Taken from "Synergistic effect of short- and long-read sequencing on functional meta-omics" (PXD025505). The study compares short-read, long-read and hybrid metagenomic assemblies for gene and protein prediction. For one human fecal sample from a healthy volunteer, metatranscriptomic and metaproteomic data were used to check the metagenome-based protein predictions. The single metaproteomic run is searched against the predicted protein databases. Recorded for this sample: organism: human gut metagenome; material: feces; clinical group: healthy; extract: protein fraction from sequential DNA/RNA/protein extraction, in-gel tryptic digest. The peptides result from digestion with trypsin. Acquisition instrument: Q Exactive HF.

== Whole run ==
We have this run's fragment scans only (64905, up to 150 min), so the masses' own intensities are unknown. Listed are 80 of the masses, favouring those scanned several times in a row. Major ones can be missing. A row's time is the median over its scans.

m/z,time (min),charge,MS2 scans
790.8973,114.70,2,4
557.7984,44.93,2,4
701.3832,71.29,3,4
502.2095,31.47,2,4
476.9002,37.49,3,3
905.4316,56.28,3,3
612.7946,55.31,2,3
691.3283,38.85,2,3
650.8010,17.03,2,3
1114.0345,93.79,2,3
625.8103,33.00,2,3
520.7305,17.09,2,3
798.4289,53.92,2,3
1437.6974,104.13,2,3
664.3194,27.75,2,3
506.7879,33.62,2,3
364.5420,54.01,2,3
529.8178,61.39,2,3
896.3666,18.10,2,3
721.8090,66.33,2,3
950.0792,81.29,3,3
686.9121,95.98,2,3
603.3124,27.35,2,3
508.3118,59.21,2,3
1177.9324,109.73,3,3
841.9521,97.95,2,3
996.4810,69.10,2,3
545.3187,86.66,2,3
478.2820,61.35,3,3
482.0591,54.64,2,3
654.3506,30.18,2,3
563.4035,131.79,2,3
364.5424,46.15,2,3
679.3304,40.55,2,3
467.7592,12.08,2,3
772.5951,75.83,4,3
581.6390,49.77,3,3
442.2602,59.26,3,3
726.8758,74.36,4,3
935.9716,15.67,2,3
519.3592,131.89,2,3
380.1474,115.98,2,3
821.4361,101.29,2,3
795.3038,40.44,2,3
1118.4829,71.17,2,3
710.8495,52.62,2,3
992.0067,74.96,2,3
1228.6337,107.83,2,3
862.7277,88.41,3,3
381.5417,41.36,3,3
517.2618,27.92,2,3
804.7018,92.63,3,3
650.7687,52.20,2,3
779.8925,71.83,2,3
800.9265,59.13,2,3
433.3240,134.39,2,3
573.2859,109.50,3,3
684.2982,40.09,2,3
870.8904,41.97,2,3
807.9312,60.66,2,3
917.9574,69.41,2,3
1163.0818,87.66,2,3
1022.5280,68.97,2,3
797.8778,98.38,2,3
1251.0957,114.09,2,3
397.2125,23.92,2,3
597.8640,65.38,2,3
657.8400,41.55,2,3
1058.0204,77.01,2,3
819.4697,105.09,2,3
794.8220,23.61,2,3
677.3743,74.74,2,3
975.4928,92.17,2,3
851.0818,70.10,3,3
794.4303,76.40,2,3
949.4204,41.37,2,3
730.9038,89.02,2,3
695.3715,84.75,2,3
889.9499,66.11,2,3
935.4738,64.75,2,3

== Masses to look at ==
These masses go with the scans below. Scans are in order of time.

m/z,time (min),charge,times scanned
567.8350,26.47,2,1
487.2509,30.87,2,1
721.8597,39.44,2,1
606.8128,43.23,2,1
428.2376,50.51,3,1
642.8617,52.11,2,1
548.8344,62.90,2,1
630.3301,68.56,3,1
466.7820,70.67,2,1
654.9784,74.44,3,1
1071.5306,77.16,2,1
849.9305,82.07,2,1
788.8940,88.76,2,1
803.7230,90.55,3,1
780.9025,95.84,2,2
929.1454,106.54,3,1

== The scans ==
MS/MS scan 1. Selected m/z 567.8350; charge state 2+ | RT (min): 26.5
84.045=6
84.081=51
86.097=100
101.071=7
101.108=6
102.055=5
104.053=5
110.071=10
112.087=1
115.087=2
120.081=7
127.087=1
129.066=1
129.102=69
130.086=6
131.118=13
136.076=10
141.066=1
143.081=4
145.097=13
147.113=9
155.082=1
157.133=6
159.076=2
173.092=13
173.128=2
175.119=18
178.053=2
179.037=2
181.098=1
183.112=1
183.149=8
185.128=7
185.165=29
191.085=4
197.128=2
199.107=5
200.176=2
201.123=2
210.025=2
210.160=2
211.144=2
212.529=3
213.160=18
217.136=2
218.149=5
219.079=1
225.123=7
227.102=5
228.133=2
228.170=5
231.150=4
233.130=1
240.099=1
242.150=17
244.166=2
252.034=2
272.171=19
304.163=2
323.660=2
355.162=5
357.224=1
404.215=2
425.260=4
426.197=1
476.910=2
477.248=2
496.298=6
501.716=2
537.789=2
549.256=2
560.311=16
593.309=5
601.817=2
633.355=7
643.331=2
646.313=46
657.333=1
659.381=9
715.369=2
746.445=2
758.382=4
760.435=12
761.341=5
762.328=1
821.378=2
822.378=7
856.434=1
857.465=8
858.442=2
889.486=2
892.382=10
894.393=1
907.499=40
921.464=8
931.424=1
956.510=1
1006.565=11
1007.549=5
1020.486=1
Candidates, best first:
* KVFTVGQTVR (almost certain)
Annotated peaks:
ion	m/z
Imm-K-NH3	84.081
y_8	907.499
y_1	175.119
y_5	560.311
b_7	760.435
y_9	1006.565
y_6	659.381
Imm-Q	101.071
Imm-F	120.081
a_1	101.108
Imm-Q-NH3	84.045
b_2	228.170
b_2-H2O	210.160
b_2-NH3	211.144
a_2	200.176
y_8-H2O	889.486
Imm-R-NH3	112.087
b_3-H2O	357.224

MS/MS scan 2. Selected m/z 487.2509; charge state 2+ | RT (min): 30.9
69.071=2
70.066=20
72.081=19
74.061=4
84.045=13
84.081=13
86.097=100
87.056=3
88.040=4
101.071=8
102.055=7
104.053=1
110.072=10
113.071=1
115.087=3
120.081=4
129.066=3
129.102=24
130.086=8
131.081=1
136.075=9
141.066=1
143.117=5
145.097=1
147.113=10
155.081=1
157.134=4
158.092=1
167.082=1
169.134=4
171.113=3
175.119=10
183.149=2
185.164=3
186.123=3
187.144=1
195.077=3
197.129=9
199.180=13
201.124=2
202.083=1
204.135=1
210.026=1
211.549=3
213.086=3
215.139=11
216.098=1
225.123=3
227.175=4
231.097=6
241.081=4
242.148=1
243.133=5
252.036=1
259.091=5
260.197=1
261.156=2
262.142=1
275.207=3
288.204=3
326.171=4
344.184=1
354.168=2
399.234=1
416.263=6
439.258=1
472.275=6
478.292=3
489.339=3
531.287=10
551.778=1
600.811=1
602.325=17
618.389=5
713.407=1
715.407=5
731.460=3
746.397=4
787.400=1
Candidates, best first:
* EEIADQIR (almost certain)
Annotated peaks:
ion	m/z
Imm-L/I	86.097
y_5	602.325
Imm-E-H2O	84.045
y_4	531.287
y_1	175.119
Imm-Q	101.071
a_1	102.055
y_3	416.263
a_2	231.097
y_6	715.407
b_2	259.091
Imm-D	88.040
b_2-H2O	241.081
y_2	288.204
b_3-H2O	354.168
y_1-NH3	158.092
y_3-NH3	399.234
a_3	344.184

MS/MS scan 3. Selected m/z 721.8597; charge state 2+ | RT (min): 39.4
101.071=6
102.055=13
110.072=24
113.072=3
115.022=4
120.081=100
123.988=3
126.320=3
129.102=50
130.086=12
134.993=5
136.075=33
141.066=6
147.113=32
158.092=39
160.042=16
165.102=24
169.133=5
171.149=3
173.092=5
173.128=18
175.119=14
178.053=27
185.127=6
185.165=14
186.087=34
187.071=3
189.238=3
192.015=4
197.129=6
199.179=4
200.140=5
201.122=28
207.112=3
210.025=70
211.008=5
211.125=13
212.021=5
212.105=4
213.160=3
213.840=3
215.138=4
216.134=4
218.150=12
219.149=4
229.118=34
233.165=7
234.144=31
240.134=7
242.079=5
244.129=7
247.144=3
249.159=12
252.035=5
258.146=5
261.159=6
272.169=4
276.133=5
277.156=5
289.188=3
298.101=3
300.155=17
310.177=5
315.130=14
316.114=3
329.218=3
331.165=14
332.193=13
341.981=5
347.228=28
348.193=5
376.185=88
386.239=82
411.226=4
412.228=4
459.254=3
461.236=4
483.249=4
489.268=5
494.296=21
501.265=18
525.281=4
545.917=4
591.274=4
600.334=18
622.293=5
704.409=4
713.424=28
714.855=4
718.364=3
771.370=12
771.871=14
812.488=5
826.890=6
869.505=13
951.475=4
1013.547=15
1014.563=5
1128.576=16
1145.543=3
Candidates, best first:
* NAEDGSGVIVDPAAK (almost certain)
Annotated peaks:
ion	m/z
y_4	386.239
y_1-H2O	129.102
a_2	158.092
b_2	186.087
y_1	147.113
y_2-NH3	201.122
y_7	713.424
y_5	501.265
y_6	600.334
y_12	1128.576
y_11	1013.547
b_3	315.130
Imm-E	102.055
y_9	869.505
y_2	218.150
y_1-NH3	130.086
int SGV	244.129
int PAA	240.134
y_2-H2O	200.140
y_8	812.488
y_5-H2O	483.249
int AED	316.114
y_3	289.188
b_3-NH3	298.101

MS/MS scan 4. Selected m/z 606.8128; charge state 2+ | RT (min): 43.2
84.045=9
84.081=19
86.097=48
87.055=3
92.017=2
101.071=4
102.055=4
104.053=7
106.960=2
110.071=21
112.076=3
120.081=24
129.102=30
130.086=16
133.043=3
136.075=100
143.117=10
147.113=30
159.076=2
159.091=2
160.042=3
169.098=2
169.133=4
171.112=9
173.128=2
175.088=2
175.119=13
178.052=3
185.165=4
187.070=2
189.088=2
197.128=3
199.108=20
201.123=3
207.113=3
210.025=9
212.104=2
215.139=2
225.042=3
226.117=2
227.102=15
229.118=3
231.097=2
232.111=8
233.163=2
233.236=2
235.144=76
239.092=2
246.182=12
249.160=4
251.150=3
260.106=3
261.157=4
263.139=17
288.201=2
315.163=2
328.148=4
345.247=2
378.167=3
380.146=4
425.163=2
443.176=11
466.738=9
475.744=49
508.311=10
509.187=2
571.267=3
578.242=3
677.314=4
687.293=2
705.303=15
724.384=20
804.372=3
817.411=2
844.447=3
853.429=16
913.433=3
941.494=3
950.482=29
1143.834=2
Candidates, best first:
* YVPETDYVVK (almost certain)
Annotated peaks:
ion	m/z
Imm-Y	136.075
a_2	235.144
y_8++	475.744
y_1	147.113
y_1-H2O	129.102
y_8	950.482
y_6	724.384
int PE-CO	199.108
Imm-K-NH3	84.081
b_2	263.139
y_7	853.429
y_1-NH3	130.086
int PE	227.102
b_6	705.303
y_2	246.182
int PETD	443.176
y_4	508.311
Imm-E-H2O	84.045
y_8-H2O++	466.738
Imm-E	102.055
a_6	677.314
int TDY	380.146
int VP-CO	169.133
int PET	328.148
int VP	197.128
int DYV	378.167
b_6-H2O	687.293
y_3	345.247
int ET	231.097
int ETDY	509.187

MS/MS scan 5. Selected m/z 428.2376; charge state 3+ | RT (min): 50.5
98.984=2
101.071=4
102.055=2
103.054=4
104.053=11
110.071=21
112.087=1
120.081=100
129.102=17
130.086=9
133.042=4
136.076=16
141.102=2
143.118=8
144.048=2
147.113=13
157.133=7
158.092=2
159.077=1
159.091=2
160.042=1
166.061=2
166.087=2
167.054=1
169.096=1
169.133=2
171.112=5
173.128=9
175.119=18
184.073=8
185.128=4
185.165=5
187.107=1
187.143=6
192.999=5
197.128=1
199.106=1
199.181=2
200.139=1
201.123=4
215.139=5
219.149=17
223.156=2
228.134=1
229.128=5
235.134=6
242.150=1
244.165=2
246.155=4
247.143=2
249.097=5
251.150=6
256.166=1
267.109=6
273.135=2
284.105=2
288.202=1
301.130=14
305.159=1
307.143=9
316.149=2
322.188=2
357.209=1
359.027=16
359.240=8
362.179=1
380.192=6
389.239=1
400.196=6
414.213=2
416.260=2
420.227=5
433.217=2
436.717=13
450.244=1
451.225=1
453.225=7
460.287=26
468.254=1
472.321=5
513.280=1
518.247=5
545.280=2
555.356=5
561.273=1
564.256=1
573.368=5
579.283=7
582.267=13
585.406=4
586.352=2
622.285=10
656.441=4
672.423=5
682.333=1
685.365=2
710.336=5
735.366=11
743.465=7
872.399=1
Candidates, best first:
* EHLAQMLTIAR (almost certain)
Annotated peaks:
ion	m/z
y_4	460.287
Imm-H	110.071
y_1	175.119
Imm-M	104.053
y_3	359.240
b_5	579.283
b_3	380.192
b_2	267.109
y_5	573.368
b_6	710.336
b_2-H2O	249.097
y_5-H2O	555.356
y_2-NH3	229.128
Imm-Q	101.071
y_2	246.155
int HLA	322.188
a_1	102.055
y_1-NH3	158.092
b_4-H2O	433.217
b_3-H2O	362.179
b_4	451.225
a_6	682.333
int HLAQ	450.244
Imm-R-NH3	112.087
b_5-H2O	561.273

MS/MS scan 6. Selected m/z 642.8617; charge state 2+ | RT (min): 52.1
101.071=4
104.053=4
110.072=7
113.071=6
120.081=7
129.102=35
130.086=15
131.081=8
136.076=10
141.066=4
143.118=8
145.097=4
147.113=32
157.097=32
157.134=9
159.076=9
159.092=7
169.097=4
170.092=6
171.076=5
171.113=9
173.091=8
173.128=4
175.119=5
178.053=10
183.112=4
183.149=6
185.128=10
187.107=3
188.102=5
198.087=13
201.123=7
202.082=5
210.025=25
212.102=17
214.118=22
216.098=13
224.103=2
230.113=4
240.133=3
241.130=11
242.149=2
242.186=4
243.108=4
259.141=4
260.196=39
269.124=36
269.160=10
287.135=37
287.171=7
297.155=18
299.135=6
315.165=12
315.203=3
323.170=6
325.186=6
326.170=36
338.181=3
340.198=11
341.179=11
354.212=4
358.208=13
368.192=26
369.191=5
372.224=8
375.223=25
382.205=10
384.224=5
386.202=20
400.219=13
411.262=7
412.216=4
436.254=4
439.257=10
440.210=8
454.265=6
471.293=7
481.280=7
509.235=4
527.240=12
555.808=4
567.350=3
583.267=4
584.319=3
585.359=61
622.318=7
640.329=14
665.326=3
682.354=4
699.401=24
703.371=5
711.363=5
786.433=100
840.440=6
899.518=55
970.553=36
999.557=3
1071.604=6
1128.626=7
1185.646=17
Candidates, best first:
* VGGTAISNPIDIK (almost certain)
Annotated peaks:
ion	m/z
y_7	786.433
y_5	585.359
y_8	899.518
y_2	260.196
int GGTA	287.135
y_9	970.553
int PID	326.170
a_2	129.102
y_1	147.113
b_2	157.097
b_5-H2O	368.192
y_3	375.223
y_6	699.401
b_3	214.118
b_5	386.202
b_4-H2O	297.155
y_12	1185.646
int NP	212.102
y_1-NH3	130.086
int GGT	216.098
int GGT-H2O	198.087
a_5	358.208
b_4	315.165
int PIDI	439.257
int AI	185.128
int AI-CO	157.134
int GT	159.076
int NPID	440.210
int TA	173.091
int GT-CO	131.081
a_4	287.171
int IS	201.123
b_6-H2O	481.280
y_11	1128.626
y_10	1071.604
int SNP	299.135
int NPI	325.186
int SN	202.082
int GTA	230.113
y_11-H2O++	555.808
b_8-H2O	682.354
int ISNP	412.216
int TA-CO	145.097
y_2-H2O	242.186
int IS-CO	173.128
int IS-H2O	183.112
int GT-H2O	141.066
y_12-H2O++	584.319
y_5-H2O	567.350

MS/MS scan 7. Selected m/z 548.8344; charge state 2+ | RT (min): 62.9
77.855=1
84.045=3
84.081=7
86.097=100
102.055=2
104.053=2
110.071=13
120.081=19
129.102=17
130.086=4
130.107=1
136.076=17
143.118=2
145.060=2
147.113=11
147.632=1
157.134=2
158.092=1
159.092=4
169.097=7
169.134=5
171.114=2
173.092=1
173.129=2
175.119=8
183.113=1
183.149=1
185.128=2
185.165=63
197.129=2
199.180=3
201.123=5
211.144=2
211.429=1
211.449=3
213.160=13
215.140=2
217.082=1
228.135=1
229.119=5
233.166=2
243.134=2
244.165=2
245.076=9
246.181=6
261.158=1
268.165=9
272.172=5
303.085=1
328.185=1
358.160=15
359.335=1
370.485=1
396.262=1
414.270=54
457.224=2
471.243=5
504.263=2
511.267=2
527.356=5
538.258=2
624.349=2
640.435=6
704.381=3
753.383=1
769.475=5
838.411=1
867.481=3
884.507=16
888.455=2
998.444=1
Candidates, best first:
* LVDELIPAVK (almost certain)
Annotated peaks:
ion	m/z
Imm-L/I	86.097
a_2	185.165
y_4	414.270
y_1-H2O	129.102
y_8	884.507
int DEL	358.160
b_2	213.160
y_1	147.113
int PAV	268.165
int DE	245.076
int PA	169.097
Imm-K-NH3	84.081
y_6	640.435
y_2	246.181
y_5	527.356
int DELI	471.243
y_7	769.475
y_1-NH3	130.086
Imm-E-H2O	84.045
y_8-NH3	867.481
int EL	243.134
Imm-E	102.055
int AV-CO	143.118
int AV	171.114
int IP	211.144
int EL-CO	215.140
b_4	457.224
b_3	328.185
int IP-CO	183.149
int DE-CO	217.082
y_4-H2O	396.262
y_1-H2O 13C	130.107

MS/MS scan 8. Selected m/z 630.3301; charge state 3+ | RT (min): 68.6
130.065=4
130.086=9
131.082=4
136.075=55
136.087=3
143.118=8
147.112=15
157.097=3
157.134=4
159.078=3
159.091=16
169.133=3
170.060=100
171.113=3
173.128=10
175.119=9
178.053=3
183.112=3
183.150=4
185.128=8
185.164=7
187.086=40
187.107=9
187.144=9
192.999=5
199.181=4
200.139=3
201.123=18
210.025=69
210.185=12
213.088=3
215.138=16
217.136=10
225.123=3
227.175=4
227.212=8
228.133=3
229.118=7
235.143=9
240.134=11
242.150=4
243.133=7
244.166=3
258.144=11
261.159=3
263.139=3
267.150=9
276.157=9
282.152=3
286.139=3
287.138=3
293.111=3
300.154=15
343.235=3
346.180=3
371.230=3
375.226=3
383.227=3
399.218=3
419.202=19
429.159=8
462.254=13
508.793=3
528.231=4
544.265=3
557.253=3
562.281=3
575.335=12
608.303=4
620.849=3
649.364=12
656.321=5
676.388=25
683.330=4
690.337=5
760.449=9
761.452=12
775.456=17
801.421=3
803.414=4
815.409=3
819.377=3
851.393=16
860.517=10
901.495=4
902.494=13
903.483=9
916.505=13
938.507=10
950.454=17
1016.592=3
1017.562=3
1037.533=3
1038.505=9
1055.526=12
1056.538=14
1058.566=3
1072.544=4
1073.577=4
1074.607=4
Candidates, best first:
* FFKPDTDVYVTLSVEK selected as M+1 (almost certain)
Annotated peaks:
ion	m/z
Imm-Y	136.075
y_6	676.388
y_7	775.456
b_8	950.454
b_7	851.393
y_1	147.112
y_4	462.254
y_5	575.335
y_2-H2O	258.144
y_8	938.507
a_2	267.150
y_1-NH3	130.086
y_2	276.157
int PDTD	429.159
int PDTDV	528.231
y_3	375.226

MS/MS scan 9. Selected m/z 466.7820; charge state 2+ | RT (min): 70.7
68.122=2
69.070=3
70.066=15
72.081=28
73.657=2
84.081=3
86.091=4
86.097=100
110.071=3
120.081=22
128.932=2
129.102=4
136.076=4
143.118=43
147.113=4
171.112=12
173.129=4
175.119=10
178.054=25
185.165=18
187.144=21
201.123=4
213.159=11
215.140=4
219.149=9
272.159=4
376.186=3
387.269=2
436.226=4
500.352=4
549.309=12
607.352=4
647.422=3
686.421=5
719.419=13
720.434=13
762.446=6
Candidates, best first:
* GIDFIIVR (about even)
* GIDFLIVR (about even)
Annotated peaks for the leading candidate:
ion	m/z
Imm-L/I	86.097
a_2	143.118
Imm-V	72.081
Imm-F	120.081
int IV-CO	185.165
b_2	171.112
int IV	213.159
y_1	175.119
y_6	762.446
y_4	500.352
y_5	647.422
int IDF	376.186
y_3	387.269

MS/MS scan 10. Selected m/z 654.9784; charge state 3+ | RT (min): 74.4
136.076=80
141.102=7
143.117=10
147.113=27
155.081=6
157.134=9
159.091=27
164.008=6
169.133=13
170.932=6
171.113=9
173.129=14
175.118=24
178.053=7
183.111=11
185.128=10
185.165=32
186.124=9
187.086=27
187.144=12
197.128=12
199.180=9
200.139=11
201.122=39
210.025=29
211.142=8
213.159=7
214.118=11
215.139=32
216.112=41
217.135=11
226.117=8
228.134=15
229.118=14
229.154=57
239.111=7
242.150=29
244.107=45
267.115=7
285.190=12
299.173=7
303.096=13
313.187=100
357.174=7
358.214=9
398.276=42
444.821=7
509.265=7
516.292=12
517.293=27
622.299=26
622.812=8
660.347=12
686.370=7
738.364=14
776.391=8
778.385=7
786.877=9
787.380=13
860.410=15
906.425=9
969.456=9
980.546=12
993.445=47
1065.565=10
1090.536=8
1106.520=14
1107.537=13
Candidates, best first:
* GWFDITHIAM(ox)DERPMK (highly likely)
Annotated peaks:
ion	m/z
y_8	993.445
b_2	244.107
a_2	216.112
y_1	147.113
Imm-W	159.091
y_10++	622.299
y_14++	860.410
y_9	1106.520
y_13++ 13C	787.380
y_5	660.347
y_13++	786.877

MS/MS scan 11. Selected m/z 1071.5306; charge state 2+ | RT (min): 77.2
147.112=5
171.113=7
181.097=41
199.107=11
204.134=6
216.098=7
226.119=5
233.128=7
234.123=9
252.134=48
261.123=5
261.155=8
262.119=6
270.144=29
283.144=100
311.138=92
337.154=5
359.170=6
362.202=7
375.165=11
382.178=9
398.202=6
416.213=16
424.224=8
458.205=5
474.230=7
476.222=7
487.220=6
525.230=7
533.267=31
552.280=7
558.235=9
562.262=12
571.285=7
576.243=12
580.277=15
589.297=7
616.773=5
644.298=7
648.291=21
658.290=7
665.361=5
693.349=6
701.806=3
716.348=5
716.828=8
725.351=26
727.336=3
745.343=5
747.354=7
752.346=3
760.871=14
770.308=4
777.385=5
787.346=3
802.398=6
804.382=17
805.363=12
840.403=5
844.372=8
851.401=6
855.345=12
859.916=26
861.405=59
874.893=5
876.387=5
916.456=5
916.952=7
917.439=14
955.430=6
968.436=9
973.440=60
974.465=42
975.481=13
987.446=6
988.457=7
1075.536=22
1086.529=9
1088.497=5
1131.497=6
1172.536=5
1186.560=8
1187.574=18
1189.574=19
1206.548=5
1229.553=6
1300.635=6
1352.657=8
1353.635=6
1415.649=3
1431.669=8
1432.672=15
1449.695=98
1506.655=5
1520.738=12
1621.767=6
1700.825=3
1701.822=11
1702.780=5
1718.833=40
Candidates, best first:
* FYIPTAPYNTLGGVDGNTNK (almost certain)
Annotated peaks:
ion	m/z
a_2	283.144
y_14	1449.695
b_2	311.138
y_9	861.405
int PTA-H2O	252.134
int PT-H2O	181.097
y_17	1718.833
y_5	533.267
int PTA	270.144
y_17++	859.916
y_14++	725.351
y_11	1075.536
y_6	648.291
y_12	1189.574
y_8	804.382
y_14-NH3	1432.672
y_15++	760.871
y_15	1520.738
int PYN	375.165
y_17-NH3	1701.822
int PT	199.107
y_13	1352.657
y_14-NH3++	716.828
y_9-NH3	844.372
y_2	261.155
b_3	424.224
y_14-H2O	1431.669
y_3	362.202
int PY-CO	233.128
y_7	747.354
int PYNTL	589.297
int LG	171.113
int NT	216.098
int PTAPYN	644.298
y_18++ 13C	916.952
y_17-NH3++	851.401
y_16	1621.767
b_6	693.349
y_16-H2O++	802.398
int PY	261.123
y_18++	916.456
a_6	665.361
y_1	147.112
y_12-NH3	1172.536
y_14-H2O++	716.348
y_17-H2O	1700.825
y_15-NH3++	752.346
y_8-NH3	787.346

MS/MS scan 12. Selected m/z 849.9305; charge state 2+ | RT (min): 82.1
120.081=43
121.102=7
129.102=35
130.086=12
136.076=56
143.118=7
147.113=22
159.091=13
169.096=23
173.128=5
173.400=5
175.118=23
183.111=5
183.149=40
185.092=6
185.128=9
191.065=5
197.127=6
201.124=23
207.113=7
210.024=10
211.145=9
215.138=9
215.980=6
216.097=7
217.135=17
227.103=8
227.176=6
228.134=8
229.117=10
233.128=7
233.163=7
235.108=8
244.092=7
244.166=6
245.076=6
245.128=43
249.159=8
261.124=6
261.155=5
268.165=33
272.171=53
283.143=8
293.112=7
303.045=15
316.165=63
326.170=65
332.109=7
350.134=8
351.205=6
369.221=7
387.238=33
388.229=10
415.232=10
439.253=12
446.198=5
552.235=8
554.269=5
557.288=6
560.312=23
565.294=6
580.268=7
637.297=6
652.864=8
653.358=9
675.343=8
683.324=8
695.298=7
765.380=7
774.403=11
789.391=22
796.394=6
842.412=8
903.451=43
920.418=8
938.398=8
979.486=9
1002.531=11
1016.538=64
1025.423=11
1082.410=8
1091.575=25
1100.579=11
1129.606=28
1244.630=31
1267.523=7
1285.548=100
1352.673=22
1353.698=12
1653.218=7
Candidates, best first:
* EDPIDILEVDNTAVR (almost certain)
Annotated peaks:
ion	m/z
y_9	1016.538
y_8	903.451
y_11	1244.630
y_10	1129.606
y_5	560.312
y_1	175.118
y_7	774.403
b_6	683.324
b_5-H2O	552.235
y_6	675.343
b_2	245.076
b_7	796.394

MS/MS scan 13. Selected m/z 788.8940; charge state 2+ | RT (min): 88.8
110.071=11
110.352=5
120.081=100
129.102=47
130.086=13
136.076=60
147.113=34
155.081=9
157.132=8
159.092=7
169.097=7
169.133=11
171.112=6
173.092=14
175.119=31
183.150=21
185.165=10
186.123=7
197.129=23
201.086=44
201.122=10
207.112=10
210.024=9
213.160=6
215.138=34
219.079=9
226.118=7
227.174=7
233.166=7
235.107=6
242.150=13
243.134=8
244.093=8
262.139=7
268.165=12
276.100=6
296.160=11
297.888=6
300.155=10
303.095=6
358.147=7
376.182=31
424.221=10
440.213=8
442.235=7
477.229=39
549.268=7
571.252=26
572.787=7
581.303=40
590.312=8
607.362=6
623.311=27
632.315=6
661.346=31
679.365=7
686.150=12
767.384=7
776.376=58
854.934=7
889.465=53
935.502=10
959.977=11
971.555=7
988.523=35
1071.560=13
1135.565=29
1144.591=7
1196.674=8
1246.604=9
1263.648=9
Candidates, best first:
* EAIQM(ox)VLDALTNDK (highly likely)
Annotated peaks:
ion	m/z
y_7	776.376
y_8	889.465
y_1-H2O	129.102
b_2	201.086
y_4	477.229
y_9	988.523
y_1	147.113
int LT	215.138
y_3	376.182
y_6	661.346
y_10	1135.565
y_11-H2O++	623.311
b_5-H2O	571.252
int LT-H2O	197.129
a_2	173.092
int IQ	242.150
y_1-NH3	130.086
y_10-CH4SO	1071.560
b_3-H2O	296.160
int LDA	300.155
b_4-H2O	424.221
int VL-CO	185.165
y_11-NH3	1246.604
y_5	590.312
y_2	262.139
int QM(ox)	276.100
y_11++	632.315
int VL	213.160

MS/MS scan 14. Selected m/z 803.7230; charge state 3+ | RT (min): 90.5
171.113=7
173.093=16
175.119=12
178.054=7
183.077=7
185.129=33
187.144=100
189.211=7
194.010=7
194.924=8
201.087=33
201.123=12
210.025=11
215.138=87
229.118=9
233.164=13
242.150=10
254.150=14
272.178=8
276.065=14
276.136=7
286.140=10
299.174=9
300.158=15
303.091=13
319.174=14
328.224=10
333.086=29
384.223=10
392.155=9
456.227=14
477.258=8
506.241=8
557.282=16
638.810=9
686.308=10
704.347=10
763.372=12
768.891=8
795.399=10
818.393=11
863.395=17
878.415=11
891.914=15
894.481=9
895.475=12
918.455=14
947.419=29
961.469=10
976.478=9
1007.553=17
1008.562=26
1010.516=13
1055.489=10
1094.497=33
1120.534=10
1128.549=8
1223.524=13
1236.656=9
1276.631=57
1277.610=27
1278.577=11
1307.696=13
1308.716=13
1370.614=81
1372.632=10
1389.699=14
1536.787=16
Candidates, best first:
* TILWNGPTGVFEFENFTHGSR (almost certain)
Annotated peaks:
ion	m/z
a_2	187.144
b_2	215.138
y_11	1370.614
y_9	1094.497
y_8	947.419
y_5	557.282
y_3	319.174
y_4	456.227
y_10	1223.524
y_1	175.119
y_7	818.393
b_3	328.224
y_6	704.347

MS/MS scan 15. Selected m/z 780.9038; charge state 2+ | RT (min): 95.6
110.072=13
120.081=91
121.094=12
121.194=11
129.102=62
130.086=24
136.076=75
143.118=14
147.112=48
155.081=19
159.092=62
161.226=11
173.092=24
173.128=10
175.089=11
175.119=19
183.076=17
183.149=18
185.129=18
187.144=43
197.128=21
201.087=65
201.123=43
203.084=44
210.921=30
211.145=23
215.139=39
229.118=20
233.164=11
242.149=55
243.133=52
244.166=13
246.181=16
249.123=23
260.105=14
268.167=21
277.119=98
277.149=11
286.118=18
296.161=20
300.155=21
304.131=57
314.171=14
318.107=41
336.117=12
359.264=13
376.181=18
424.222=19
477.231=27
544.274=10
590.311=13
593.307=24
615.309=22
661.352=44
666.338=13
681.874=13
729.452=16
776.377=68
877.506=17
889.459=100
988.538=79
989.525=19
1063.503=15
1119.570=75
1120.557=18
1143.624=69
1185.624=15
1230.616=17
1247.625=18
Compared with scan 13, this peptide measures about 15.98 Da lighter. Shared peaks include that scan's y_1, y_3, y_4, y_5, y_6, y_7, y_8 and y_9. Shifted by that mass: that scan's y_10 to 1119.570.
Candidates, best first:
* EAIQMVLDALTNDK (almost certain)
Annotated peaks:
ion	m/z
y_8	889.459
y_9	988.538
y_10	1119.570
y_7	776.377
b_2	201.087
y_1-H2O	129.102
y_1	147.112
y_6	661.352
y_4	477.231
y_1-NH3	130.086
a_2	173.092
y_11-H2O++	615.309
int LDA	300.155
b_3-H2O	296.161
b_4-H2O	424.222
y_3	376.181
y_11	1247.625
b_2-H2O	183.076
y_11-NH3	1230.616
b_11	1185.624
b_3	314.171
y_5	590.311

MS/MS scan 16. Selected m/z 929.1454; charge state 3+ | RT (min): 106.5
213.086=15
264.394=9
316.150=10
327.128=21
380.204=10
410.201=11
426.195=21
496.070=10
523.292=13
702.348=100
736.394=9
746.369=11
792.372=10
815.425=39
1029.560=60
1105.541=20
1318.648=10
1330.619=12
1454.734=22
Candidates, best first:
* ANDGGLANILDYIPDNVTLLPNTSGAR selected as M+1 (about even)
Annotated peaks:
ion	m/z
y_7	702.348
y_10	1029.560
y_8	815.425
y_14	1454.734
int PDN	327.128
int PDNV	426.195
int PD	213.086

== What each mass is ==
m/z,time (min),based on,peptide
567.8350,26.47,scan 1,KVFTVGQTVR
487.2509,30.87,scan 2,EEIADQIR
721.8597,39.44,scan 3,NAEDGSGVIVDPAAK
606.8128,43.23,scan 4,YVPETDYVVK
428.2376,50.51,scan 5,EHLAQMLTIAR
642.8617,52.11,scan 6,VGGTAISNPIDIK
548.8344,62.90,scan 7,LVDELIPAVK
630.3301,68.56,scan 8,FFKPDTDVYVTLSVEK selected as M+1
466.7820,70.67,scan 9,GIDFIIVR (I or L uncertain)
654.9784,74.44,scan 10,GWFDITHIAM(ox)DERPMK
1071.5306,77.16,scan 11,FYIPTAPYNTLGGVDGNTNK
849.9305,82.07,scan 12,EDPIDILEVDNTAVR
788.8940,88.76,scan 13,EAIQM(ox)VLDALTNDK
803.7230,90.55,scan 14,TILWNGPTGVFEFENFTHGSR
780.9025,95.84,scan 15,EAIQMVLDALTNDK
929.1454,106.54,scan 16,ANDGGLANILDYIPDNVTLLPNTSGAR selected as M+1 (uncertain)